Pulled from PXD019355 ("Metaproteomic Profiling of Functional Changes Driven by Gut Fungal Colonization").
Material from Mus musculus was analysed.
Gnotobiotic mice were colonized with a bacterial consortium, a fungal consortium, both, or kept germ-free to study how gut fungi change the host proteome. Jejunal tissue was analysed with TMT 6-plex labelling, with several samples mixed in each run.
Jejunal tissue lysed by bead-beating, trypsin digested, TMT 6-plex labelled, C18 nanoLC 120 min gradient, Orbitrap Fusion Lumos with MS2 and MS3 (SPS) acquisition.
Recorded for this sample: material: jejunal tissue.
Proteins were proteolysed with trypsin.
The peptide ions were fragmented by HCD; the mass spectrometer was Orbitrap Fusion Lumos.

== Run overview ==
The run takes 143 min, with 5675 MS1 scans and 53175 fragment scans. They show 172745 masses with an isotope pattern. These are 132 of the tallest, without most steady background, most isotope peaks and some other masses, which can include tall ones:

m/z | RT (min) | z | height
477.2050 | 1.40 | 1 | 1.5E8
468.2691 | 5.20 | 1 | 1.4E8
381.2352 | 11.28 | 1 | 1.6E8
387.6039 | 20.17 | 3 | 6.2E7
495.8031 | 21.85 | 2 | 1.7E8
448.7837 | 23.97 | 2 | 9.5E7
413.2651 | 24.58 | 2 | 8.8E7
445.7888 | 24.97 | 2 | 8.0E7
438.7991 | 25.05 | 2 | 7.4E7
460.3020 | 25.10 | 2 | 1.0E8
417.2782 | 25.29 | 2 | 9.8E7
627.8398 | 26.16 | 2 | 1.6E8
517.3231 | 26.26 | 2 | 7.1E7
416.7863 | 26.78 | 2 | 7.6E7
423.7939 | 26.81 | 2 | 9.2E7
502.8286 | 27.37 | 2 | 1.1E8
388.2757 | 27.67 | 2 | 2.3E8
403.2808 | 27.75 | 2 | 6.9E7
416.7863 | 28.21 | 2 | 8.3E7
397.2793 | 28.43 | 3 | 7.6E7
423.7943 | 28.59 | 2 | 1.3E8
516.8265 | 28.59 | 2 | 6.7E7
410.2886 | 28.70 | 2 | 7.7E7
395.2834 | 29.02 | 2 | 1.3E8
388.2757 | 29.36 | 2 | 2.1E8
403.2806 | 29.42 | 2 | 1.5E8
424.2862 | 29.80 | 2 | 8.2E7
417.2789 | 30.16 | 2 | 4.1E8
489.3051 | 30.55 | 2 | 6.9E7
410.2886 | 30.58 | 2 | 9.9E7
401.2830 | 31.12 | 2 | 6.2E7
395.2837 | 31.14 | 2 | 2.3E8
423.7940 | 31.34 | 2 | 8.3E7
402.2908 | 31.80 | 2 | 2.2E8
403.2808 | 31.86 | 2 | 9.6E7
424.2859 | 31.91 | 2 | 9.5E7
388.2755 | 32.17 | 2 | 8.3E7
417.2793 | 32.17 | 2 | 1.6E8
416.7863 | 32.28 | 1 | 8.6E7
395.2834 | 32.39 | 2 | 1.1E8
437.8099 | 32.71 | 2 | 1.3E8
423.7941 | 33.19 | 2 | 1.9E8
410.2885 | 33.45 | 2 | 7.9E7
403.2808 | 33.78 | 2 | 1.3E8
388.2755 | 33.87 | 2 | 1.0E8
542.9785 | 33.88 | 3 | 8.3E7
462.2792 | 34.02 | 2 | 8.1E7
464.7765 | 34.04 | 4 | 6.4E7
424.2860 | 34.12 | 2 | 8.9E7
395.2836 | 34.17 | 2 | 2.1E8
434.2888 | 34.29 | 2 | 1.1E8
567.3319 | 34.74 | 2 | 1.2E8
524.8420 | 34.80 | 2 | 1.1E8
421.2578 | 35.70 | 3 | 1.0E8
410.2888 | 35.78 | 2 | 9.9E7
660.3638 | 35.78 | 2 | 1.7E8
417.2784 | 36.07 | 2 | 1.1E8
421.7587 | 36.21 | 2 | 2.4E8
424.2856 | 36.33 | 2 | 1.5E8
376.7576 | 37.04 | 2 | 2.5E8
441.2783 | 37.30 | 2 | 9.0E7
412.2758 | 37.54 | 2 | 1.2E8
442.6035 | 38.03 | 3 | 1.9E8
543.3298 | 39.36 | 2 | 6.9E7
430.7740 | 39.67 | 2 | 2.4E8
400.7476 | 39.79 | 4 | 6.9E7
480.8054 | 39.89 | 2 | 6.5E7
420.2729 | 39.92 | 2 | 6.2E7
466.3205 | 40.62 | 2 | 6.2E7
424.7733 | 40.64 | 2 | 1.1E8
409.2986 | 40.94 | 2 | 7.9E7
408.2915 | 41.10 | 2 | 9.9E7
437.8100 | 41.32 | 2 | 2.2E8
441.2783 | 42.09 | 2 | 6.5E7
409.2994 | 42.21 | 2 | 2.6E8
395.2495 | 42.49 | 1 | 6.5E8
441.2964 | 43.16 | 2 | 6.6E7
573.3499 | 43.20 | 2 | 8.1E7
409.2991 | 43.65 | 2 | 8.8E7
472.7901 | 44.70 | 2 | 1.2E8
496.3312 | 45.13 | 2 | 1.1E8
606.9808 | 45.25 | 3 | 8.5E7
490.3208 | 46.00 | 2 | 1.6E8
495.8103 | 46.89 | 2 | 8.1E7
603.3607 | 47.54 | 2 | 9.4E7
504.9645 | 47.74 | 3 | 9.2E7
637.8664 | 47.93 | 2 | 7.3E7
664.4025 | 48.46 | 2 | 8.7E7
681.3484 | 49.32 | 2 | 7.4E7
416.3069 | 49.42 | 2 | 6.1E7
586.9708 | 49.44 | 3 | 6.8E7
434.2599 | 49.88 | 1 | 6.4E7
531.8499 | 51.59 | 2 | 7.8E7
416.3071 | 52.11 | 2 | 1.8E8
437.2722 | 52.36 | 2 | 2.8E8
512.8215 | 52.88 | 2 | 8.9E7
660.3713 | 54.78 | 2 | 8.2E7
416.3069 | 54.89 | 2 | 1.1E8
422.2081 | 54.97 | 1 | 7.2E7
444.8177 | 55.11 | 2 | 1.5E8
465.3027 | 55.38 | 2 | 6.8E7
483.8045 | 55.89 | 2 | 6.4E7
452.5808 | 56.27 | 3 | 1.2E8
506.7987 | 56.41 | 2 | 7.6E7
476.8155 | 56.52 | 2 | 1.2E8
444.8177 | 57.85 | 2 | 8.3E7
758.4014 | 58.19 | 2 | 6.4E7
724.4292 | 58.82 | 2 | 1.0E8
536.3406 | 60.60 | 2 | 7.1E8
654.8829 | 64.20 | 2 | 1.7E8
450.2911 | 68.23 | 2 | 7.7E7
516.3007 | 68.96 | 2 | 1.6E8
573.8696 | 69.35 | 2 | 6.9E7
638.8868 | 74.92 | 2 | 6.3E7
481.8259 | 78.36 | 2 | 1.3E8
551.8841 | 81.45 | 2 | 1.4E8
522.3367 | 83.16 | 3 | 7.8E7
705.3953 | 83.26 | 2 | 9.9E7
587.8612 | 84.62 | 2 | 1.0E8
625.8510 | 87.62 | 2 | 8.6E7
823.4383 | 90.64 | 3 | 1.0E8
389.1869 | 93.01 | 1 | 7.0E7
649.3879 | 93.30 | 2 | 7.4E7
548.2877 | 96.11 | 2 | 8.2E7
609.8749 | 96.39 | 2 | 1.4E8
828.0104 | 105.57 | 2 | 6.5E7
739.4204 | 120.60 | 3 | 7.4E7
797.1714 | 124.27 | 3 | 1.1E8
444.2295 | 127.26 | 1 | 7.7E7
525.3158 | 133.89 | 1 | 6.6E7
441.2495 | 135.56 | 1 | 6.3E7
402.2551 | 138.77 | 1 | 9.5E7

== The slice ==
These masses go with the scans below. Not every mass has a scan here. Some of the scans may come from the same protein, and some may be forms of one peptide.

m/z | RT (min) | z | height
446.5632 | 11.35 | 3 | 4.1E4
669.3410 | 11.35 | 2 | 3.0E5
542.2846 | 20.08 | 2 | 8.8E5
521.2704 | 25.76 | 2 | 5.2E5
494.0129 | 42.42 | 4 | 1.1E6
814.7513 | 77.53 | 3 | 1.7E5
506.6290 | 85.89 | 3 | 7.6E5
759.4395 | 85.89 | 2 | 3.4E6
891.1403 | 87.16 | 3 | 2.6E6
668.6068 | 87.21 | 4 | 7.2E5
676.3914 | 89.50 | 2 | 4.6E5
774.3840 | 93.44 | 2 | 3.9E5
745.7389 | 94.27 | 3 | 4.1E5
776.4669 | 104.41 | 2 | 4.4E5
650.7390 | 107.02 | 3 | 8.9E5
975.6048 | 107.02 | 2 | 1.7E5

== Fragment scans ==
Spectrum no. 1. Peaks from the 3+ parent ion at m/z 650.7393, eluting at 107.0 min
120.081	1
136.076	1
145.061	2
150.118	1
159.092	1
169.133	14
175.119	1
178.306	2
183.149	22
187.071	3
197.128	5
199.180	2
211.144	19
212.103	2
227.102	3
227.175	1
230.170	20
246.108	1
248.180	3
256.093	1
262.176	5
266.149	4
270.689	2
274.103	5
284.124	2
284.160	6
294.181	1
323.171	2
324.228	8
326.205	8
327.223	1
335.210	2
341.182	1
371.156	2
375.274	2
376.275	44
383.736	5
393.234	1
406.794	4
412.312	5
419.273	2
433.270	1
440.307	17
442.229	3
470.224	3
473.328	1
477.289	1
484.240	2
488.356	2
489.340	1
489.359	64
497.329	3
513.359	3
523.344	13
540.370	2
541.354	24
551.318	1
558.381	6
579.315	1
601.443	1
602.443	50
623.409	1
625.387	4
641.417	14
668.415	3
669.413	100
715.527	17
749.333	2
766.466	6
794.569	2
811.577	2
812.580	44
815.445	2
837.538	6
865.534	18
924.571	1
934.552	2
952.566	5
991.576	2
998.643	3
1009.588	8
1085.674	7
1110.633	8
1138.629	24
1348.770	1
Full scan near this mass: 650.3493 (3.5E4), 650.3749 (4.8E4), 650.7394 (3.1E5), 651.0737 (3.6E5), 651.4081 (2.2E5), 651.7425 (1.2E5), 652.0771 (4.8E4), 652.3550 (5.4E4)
Possible identities:
1. [TMT6plex]-PLTQPVSGEPLLLK[TMT6plex] [secure, 99%]
From: Cell surface A33 antigen (Gpa33, Q9JKA5)
Assigned peaks: 145.061 (int(SG)), 169.133 (int(PV-CO)), 183.149 (int(PL-CO)), 187.071 (int(GE)), 197.128 (int(PV)), 199.180 (int(LL-CO)), 211.144 (int(PL)), 227.102 (int(EP)), 227.175 (int(LL)), 230.170 (cleaved tag), 256.093 (int(SGE-H2O)), 266.149 (int(PVS-H2O)), 274.103 (int(SGE)), 284.124 (int(GEP)), 284.160 (int(PVS)), 324.228 (int(PLL)), 327.223 (b1), 341.182 (int(PVSG)), 371.156 (int(SGEP)), 376.275 (y1), 406.794 (y5^2+), 412.312 (a2), 440.307 (b2), 470.224 (int(PVSGE)), 489.359 (y2), 513.359 (a3), 523.344 (b3-H2O), 541.354 (b3), 602.443 (y3), 641.417 (a4), 669.413 (b4), 715.527 (y4), 766.466 (b5), 812.580 (y5), 837.538 (a6), 865.534 (b6), 924.571 (a7), 934.552 (b7-H2O), 952.566 (b7), 991.576 (b8-H2O), 998.643 (y7), 1009.588 (b8), 1085.674 (y8), 1110.633 (a9), 1138.629 (b9), 1348.770 (b11)

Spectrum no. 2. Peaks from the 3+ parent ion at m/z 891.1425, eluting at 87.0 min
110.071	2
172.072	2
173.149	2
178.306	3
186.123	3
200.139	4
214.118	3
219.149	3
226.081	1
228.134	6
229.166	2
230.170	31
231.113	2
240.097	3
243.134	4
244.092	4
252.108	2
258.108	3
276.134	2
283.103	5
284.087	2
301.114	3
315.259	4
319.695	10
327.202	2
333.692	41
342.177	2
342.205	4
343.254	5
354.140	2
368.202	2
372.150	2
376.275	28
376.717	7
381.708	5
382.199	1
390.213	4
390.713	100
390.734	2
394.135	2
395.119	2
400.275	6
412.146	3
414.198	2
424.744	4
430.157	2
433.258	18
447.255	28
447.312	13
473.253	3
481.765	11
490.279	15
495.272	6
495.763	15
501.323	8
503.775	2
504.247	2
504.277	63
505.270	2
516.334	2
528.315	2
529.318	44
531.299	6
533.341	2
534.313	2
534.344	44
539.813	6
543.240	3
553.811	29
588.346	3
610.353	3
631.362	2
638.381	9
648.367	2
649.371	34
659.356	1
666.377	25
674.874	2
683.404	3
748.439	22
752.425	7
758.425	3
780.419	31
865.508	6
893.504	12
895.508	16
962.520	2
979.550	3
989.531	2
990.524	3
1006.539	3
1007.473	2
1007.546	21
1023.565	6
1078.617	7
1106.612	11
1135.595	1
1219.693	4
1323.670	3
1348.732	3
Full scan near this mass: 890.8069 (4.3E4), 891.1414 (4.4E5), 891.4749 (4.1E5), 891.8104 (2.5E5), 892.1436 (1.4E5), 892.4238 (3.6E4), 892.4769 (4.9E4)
Possible identities:
1. [TMT6plex]-LGEHNINVLEGNEQFVDSAK[TMT6plex] [secure, 99%]
From: Anionic trypsin-2 (Prss2, P07146)
Assigned peaks: 110.071 (immonium H), 172.072 (int(GN)), 186.123 (int(NV-CO)), 200.139 (int(NI-CO)), 214.118 (int(NV)), 226.081 (int(NE-H2O)), 228.134 (int(NI)), 230.170 (cleaved tag), 240.097 (int(EQ-H2O)), 243.134 (int(LE)), 244.092 (int(NE)), 252.108 (int(HN)), 258.108 (int(EQ)), 276.134 (int(QF)), 283.103 (int(EGN-H2O)), 301.114 (int(EGN)), 315.259 (a1), 327.202 (int(INV)), 333.692 (b4^2+), 342.177 (int(NIN)), 342.205 (int(VLE)), 343.254 (b1), 354.140 (int(NEQ-H2O)), 372.150 (int(NEQ)), 376.275 (y1), 381.708 (b5-H2O^2+), 382.199 (b5-NH3^2+), 390.713 (b5^2+), 400.275 (b2), 414.198 (int(LEGN)), 430.157 (int(EGNE)), 447.255 (b6^2+), 447.312 (y2), 495.272 (b7-H2O^2+), 495.763 (b7-NH3^2+), 501.323 (a3), 503.775 (y7-NH3^2+), 504.247 (int(EQFV)), 504.277 (b7^2+), 516.334 (y3-H2O), 529.318 (b3), 534.344 (y3), 553.811 (b8^2+), 610.353 (b9^2+), 631.362 (y4-H2O), 638.381 (a4), 648.367 (b4-H2O), 649.371 (y4), 666.377 (b4), 674.874 (b10^2+), 748.439 (y5), 752.425 (a5), 780.419 (b5), 865.508 (a6), 893.504 (b6), 895.508 (y6), 979.550 (a7), 989.531 (b7-H2O), 990.524 (b7-NH3), 1006.539 (y7-NH3), 1007.546 (b7), 1023.565 (y7), 1078.617 (a8), 1106.612 (b8), 1219.693 (b9), 1323.670 (y10), 1348.732 (b10)

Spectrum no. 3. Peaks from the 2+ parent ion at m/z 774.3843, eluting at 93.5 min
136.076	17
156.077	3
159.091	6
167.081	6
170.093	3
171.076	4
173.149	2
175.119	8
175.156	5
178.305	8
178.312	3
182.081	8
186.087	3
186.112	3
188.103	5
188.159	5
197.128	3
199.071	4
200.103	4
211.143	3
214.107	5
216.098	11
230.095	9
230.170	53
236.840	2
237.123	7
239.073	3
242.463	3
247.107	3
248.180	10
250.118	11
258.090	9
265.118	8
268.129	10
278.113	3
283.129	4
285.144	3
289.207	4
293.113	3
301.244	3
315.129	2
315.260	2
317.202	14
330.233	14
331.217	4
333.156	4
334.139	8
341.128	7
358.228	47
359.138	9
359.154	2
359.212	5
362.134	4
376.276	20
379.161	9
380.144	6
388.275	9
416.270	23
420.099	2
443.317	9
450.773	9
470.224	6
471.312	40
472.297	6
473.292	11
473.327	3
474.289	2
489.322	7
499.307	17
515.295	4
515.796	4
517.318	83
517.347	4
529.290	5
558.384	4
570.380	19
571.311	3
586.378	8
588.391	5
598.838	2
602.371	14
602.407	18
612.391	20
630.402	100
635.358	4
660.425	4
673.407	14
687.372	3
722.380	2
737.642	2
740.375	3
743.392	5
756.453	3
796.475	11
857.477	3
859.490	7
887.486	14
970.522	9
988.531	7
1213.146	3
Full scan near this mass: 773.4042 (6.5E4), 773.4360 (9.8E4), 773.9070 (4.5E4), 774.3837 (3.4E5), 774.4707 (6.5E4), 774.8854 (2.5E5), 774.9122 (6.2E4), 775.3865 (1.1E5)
Possible identities:
1. [TMT6plex]-SVTLPC[Carbamidomethyl]TYNTY [secure, 99%]
From: Cell surface A33 antigen (Gpa33, Q9JKA5)
Assigned peaks: 136.076 (immonium Y), 182.081 (y1), 230.170 (cleaved tag), 265.118 (y2-H2O), 283.129 (y2), 289.207 (a1), 317.202 (b1), 341.128 (int(PC[Carbamidomethyl]T-H2O)), 359.138 (int(PC[Carbamidomethyl]T)), 379.161 (y3-H2O), 380.144 (y3-NH3), 388.275 (a2), 416.270 (b2), 489.322 (a3), 499.307 (b3-H2O), 517.318 (b3), 602.407 (a4), 612.391 (b4-H2O), 630.402 (b4), 859.490 (a6), 887.486 (b6), 970.522 (b7-H2O), 988.531 (b7)

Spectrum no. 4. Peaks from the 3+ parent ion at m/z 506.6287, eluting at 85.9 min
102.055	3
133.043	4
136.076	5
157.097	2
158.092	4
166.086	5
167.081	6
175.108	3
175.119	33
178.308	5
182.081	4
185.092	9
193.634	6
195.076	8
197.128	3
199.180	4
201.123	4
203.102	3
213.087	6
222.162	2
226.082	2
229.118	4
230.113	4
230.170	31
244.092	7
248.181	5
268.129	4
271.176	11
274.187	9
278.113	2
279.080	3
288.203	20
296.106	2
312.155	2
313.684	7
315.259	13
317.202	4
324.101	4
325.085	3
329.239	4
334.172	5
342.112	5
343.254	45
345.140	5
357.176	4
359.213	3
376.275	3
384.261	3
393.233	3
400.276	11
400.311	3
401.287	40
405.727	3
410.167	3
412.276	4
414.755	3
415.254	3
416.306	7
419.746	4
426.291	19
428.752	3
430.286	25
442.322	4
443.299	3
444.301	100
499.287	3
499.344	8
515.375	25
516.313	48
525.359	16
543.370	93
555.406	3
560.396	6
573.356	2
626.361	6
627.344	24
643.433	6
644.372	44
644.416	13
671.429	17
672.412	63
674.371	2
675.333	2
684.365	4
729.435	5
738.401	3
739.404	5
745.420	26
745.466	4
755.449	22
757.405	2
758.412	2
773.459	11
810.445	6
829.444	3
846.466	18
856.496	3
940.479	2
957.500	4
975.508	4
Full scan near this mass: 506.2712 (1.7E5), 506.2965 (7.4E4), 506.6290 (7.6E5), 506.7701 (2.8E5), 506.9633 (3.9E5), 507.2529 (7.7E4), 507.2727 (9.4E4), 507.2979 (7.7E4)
Possible identities:
1. [TMT6plex]-LTVETTQDILR [secure, 99%]
From: Cell surface A33 antigen (Gpa33, Q9JKA5)
Assigned peaks: 102.055 (immonium E), 158.092 (y1-NH3), 175.108 (int(TT-CO)), 175.119 (y1), 185.092 (int(TT-H2O)), 201.123 (int(TV)), 203.102 (int(TT)), 229.118 (int(VE)), 230.113 (int(TQ)), 230.170 (cleaved tag), 244.092 (int(QD)), 271.176 (y2-NH3), 288.203 (y2), 313.684 (y5-H2O^2+), 315.259 (a1), 343.254 (b1), 345.140 (int(TQD)), 357.176 (int(QDI)), 384.261 (y3-NH3), 401.287 (y3), 416.306 (a2), 426.291 (b2-H2O), 444.301 (b2), 499.287 (y4-NH3), 515.375 (a3), 516.313 (y4), 525.359 (b3-H2O), 543.370 (b3), 626.361 (y5-H2O), 627.344 (y5-NH3), 644.372 (y5), 644.416 (a4), 672.412 (b4), 745.420 (y6), 745.466 (a5), 755.449 (b5-H2O), 773.459 (b5), 829.444 (y7-NH3), 846.466 (y7), 856.496 (b6-H2O), 957.500 (y8-H2O), 975.508 (y8)

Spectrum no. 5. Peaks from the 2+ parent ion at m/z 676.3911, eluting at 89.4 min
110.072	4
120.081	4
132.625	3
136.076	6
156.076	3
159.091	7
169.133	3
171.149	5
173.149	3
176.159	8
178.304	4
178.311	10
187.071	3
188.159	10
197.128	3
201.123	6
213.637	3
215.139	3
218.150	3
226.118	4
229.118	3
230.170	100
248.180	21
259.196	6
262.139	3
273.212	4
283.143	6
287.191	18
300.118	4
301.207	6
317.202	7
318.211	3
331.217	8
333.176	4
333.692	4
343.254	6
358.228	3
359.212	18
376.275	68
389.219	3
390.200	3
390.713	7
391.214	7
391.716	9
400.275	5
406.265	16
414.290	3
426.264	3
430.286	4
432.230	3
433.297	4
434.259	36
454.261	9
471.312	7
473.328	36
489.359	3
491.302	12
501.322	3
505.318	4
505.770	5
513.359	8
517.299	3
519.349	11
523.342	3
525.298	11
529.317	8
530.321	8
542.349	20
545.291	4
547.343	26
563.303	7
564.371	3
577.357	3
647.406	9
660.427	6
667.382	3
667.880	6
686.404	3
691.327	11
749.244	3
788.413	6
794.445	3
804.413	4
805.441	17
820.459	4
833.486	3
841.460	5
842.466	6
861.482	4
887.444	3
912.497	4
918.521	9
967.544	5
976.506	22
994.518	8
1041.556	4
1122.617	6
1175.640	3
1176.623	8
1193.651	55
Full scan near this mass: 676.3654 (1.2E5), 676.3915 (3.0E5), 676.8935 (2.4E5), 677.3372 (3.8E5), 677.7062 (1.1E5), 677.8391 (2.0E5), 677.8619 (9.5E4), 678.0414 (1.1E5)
Possible identities:
1. [TMT6plex]-GFIQWDK[TMT6plex] [probable, 90%]
From: Cell surface A33 antigen (Gpa33, Q9JKA5)
Assigned peaks: 120.081 (immonium F), 159.091 (immonium W), 230.170 (cleaved tag), 259.196 (a1), 287.191 (b1), 376.275 (y1), 389.219 (int(FIQ)), 406.265 (a2), 434.259 (b2), 491.302 (y2), 519.349 (a3), 547.343 (b3), 667.382 (precursor-H2O^2+), 667.880 (precursor-NH3^2+), 788.413 (y4-NH3), 805.441 (y4), 833.486 (a5), 861.482 (b5), 918.521 (y5), 976.506 (b6)

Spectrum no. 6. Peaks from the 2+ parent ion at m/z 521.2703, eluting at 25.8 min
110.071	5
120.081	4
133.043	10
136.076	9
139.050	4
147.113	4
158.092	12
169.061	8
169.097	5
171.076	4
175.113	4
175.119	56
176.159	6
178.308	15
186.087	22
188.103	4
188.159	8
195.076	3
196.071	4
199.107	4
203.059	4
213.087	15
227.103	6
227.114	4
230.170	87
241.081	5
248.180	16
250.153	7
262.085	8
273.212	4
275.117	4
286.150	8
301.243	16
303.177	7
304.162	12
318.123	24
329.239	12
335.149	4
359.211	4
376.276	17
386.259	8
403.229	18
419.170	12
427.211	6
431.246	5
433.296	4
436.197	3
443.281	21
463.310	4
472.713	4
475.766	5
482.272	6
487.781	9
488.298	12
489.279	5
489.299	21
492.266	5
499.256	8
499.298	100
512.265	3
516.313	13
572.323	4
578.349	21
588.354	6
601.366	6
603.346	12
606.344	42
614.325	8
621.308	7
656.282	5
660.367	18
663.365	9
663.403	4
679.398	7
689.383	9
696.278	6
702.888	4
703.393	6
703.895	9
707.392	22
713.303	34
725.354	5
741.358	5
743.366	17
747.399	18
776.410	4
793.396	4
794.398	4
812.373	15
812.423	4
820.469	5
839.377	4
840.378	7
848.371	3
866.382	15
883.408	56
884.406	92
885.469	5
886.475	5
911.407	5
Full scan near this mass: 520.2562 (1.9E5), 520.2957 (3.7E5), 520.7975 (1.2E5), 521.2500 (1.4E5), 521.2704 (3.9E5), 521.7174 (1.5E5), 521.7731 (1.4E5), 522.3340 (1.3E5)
Possible identities:
1. [TMT6plex]-VGGYTC[Carbamidomethyl]R [secure, 98%]
From: Anionic trypsin-2 (Prss2, P07146) (or a close relative)
Assigned peaks: 133.043 (immonium C(cam)), 136.076 (immonium Y), 158.092 (y1-NH3), 175.119 (y1), 230.170 (cleaved tag), 301.243 (a1), 318.123 (y2-NH3), 329.239 (b1), 335.149 (y2), 386.259 (b2), 419.170 (y3-NH3), 436.197 (y3), 443.281 (b3), 512.265 (precursor-H2O^2+), 578.349 (a4), 606.344 (b4), 656.282 (y5), 679.398 (a5), 689.383 (b5-H2O), 696.278 (y6-NH3), 707.392 (b5), 713.303 (y6)

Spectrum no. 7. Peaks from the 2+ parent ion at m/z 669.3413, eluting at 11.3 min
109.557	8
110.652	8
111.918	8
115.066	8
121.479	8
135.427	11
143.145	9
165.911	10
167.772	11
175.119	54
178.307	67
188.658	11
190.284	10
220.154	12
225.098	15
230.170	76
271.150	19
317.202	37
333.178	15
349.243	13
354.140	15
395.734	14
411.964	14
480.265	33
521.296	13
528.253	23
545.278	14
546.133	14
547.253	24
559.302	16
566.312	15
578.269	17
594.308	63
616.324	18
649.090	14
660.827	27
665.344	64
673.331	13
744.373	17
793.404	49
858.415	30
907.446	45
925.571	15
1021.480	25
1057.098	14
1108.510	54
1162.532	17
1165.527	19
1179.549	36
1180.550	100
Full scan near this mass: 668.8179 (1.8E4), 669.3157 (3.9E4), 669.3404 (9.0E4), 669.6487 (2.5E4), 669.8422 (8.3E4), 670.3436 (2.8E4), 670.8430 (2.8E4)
Possible identities:
1. [TMT6plex]-SYNAQNQQR [secure, 99%]
From: Cell surface A33 antigen (Gpa33, Q9JKA5)
Assigned peaks: 175.119 (y1), 230.170 (cleaved tag), 317.202 (b1), 480.265 (b2), 528.253 (y4-NH3), 545.278 (y4), 566.312 (a3), 594.308 (b3), 660.827 (precursor-NH3^2+), 665.344 (b4), 673.331 (y5), 744.373 (y6), 793.404 (b5), 858.415 (y7), 907.446 (b6), 1021.480 (y8)

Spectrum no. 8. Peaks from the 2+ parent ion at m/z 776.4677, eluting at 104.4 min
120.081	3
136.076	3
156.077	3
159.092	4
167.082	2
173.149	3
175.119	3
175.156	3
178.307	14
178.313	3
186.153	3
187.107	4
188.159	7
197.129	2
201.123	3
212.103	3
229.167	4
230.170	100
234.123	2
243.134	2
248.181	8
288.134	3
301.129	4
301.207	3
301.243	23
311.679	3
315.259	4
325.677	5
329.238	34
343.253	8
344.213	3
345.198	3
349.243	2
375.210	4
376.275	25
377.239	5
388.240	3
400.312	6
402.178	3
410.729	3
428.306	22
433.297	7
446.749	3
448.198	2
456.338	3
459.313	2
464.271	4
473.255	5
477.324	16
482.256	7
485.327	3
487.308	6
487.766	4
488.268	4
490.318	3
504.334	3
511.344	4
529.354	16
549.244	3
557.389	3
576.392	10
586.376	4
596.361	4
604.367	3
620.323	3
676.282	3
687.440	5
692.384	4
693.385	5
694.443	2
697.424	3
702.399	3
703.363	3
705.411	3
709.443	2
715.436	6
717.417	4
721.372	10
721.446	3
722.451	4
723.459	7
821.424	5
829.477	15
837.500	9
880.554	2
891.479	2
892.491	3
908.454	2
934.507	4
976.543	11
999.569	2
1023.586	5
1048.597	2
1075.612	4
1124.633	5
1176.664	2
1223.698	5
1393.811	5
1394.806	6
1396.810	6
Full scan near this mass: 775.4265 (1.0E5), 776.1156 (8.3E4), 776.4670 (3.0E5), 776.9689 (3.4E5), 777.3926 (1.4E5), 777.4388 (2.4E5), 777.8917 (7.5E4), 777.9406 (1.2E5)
Possible identities:
1. [TMT6plex]-VVTWNFVTK[TMT6plex] [secure, 99%]
From: Cell surface A33 antigen (Gpa33, Q9JKA5)
Assigned peaks: 120.081 (immonium F), 159.092 (immonium W), 230.170 (cleaved tag), 301.243 (a1), 329.238 (b1), 376.275 (y1), 400.312 (a2), 402.178 (int(TWN)), 428.306 (b2), 448.198 (int(WNF)), 459.313 (y2-H2O), 477.324 (y2), 511.344 (b3-H2O), 529.354 (b3), 549.244 (int(TWNF)), 576.392 (y3), 687.440 (a4), 697.424 (b4-H2O), 715.436 (b4), 723.459 (y4), 829.477 (b5), 837.500 (y5), 976.543 (b6), 1023.586 (y6), 1075.612 (b7), 1124.633 (y7), 1176.664 (b8), 1223.698 (y8)

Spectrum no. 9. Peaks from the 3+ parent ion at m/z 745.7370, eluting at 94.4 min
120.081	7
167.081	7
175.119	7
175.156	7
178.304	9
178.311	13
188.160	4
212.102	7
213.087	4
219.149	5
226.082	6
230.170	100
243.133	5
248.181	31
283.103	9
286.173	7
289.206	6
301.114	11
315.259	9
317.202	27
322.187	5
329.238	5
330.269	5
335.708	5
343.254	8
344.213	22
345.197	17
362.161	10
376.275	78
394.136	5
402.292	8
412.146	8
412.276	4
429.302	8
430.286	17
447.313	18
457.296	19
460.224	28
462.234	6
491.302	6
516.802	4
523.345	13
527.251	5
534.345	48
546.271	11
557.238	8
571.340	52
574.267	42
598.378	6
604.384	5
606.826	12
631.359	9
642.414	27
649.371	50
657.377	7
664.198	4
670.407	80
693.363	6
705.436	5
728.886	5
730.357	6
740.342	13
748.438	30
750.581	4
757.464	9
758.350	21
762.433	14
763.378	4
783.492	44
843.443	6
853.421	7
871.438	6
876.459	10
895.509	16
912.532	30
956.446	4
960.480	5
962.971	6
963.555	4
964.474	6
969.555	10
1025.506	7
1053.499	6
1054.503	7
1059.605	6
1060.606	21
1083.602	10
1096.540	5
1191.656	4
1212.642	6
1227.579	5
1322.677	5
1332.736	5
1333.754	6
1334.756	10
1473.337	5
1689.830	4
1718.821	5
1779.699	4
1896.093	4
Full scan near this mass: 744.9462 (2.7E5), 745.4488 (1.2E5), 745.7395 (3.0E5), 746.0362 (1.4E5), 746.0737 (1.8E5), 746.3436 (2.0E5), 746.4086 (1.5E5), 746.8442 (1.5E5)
Relative to scan 2, this peptide measures about 436.22 Da lighter. The peaks in common include that scan's y1, y2, y3, y4, y5 and y6. Moved by the same mass: that scan's b6 to 457.296 (b2 here), b7 to 571.340 (b3 here), b8 to 670.407 (b4 here), b9 to 783.492 (b5 here), b10 to 912.532 (b6 here).
Possible identities:
1. [TMT6plex]-NINVLEGNEQFVDSAK[TMT6plex] [secure, 99%]
From: Anionic trypsin-2 (Prss2, P07146)
Assigned peaks: 120.081 (immonium F), 230.170 (cleaved tag), 243.133 (int(LE)), 283.103 (int(EGN-H2O)), 301.114 (int(EGN)), 344.213 (b1), 376.275 (y1), 429.302 (a2), 430.286 (y2-NH3), 447.313 (y2), 457.296 (b2), 534.345 (y3), 571.340 (b3), 631.359 (y4-H2O), 642.414 (a4), 649.371 (y4), 670.407 (b4), 748.438 (y5), 783.492 (b5), 895.509 (y6), 912.532 (b6), 969.555 (b7), 1083.602 (b8), 1212.642 (b9)

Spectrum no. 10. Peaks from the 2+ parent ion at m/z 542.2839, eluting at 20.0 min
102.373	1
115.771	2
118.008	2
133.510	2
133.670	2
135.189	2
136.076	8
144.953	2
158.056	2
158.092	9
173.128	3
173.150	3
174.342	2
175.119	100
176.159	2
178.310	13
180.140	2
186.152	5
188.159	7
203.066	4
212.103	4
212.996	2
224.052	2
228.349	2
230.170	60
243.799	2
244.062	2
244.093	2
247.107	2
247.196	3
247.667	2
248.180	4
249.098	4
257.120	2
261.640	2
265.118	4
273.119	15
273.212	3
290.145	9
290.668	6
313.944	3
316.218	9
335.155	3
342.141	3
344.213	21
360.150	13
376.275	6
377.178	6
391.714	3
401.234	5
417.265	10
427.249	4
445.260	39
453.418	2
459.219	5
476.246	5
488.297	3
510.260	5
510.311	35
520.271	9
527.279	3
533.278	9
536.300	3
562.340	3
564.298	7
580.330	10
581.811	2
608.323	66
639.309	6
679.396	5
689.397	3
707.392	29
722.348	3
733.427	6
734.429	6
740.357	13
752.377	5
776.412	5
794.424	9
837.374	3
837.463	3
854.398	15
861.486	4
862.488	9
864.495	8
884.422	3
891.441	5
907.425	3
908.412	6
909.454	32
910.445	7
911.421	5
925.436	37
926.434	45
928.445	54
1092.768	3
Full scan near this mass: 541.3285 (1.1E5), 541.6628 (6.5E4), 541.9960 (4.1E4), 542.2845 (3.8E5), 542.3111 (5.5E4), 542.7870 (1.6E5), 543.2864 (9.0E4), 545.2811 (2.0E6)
Possible identities:
1. [TMT6plex]-NTYVSDR [secure, 99%]
From: Cell surface A33 antigen (Gpa33, Q9JKA5)
Assigned peaks: 136.076 (immonium Y), 158.092 (y1-NH3), 175.119 (y1), 203.066 (int(SD)), 230.170 (cleaved tag), 247.107 (int(TY-H2O)), 265.118 (int(TY)), 273.119 (y2-NH3), 290.145 (y2), 316.218 (a1), 344.213 (b1), 360.150 (y3-NH3), 377.178 (y3), 417.265 (a2), 427.249 (b2-H2O), 445.260 (b2), 459.219 (y4-NH3), 476.246 (y4), 533.278 (precursor-H2O^2+), 580.330 (a3), 608.323 (b3), 639.309 (y5), 679.396 (a4), 707.392 (b4), 722.348 (y6-H2O), 740.357 (y6), 776.412 (b5-H2O), 794.424 (b5), 891.441 (b6-H2O), 909.454 (b6)

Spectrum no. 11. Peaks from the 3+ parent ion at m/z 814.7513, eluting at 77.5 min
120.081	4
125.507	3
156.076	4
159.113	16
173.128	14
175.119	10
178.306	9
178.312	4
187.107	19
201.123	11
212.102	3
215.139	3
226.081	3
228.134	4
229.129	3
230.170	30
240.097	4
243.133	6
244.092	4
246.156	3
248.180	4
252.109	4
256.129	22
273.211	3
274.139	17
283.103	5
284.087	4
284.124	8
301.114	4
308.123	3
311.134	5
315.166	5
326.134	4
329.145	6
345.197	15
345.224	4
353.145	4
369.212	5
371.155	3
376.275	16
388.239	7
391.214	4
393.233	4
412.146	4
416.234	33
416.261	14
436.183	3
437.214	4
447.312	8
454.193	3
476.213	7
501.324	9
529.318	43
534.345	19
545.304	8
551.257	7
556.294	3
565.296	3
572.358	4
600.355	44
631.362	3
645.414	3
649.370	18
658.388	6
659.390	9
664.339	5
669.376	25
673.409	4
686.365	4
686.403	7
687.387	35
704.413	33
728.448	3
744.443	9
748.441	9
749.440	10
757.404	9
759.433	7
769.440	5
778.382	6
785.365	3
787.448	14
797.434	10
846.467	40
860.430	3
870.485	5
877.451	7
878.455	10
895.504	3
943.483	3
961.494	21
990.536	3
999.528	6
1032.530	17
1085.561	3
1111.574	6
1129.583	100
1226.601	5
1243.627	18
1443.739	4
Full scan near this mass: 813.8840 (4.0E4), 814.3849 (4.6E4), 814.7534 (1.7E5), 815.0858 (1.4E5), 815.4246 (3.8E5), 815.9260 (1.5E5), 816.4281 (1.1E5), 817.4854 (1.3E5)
Against scan 2, the neutral mass is about 229.17 Da lighter. The peaks in common include that scan's y1, y2, y3, y4, y5 and y6. Moved by the same mass: that scan's b4 to 437.214, b5 to 551.257, b6 to 664.339, b7 to 778.382, b8 to 877.451.
Possible identities:
1. LGEHNINVLEGNEQFVDSAK[TMT6plex] [probable, 90%]
From: Anionic trypsin-2 (Prss2, P07146)
Assigned peaks: 120.081 (immonium F), 230.170 (cleaved tag), 376.275 (y1), 437.214 (b4), 447.312 (y2), 534.345 (y3), 551.257 (b5), 631.362 (y4-H2O), 649.370 (y4), 664.339 (b6), 748.441 (y5), 778.382 (b7), 860.430 (b8-NH3), 877.451 (b8), 895.504 (y6), 990.536 (b9)

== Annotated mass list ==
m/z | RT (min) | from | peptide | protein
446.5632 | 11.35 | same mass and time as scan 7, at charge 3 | [TMT6plex]-SYNAQNQQR | Gpa33
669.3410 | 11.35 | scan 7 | [TMT6plex]-SYNAQNQQR | Gpa33
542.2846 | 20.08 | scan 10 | [TMT6plex]-NTYVSDR | Gpa33
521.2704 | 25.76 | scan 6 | [TMT6plex]-VGGYTC[Carbamidomethyl]R | Prss2 (or a close relative)
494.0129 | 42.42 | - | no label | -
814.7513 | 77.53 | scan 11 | LGEHNINVLEGNEQFVDSAK[TMT6plex] | Prss2
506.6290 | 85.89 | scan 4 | [TMT6plex]-LTVETTQDILR | Gpa33
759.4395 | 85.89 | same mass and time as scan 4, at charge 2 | [TMT6plex]-LTVETTQDILR | Gpa33
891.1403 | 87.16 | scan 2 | [TMT6plex]-LGEHNINVLEGNEQFVDSAK[TMT6plex] | Prss2
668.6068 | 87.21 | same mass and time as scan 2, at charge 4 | [TMT6plex]-LGEHNINVLEGNEQFVDSAK[TMT6plex] | Prss2
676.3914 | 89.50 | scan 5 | [TMT6plex]-GFIQWDK[TMT6plex] | Gpa33
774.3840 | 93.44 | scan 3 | [TMT6plex]-SVTLPC[Carbamidomethyl]TYNTY | Gpa33
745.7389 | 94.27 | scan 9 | [TMT6plex]-NINVLEGNEQFVDSAK[TMT6plex] | Prss2
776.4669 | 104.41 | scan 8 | [TMT6plex]-VVTWNFVTK[TMT6plex] | Gpa33
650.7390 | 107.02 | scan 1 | [TMT6plex]-PLTQPVSGEPLLLK[TMT6plex] | Gpa33
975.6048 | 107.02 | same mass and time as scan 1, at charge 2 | [TMT6plex]-PLTQPVSGEPLLLK[TMT6plex] | Gpa33

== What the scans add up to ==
- Scans 1, 3, 4, 5, 7, 8 and 10: 7 peptides of Cell surface A33 antigen (Gpa33, Q9JKA5). These scans cover residues 22-32, 38-52, 54-60, 69-77 and 177-199 of its 319 residues.
- Scans 2, 6, 9 and 11: 3 peptides of Anionic trypsin-2 (Prss2, P07146). These scans cover residues 25-31 and 73-92 of its 246 residues. 1 of the peptides could also come from a close relative.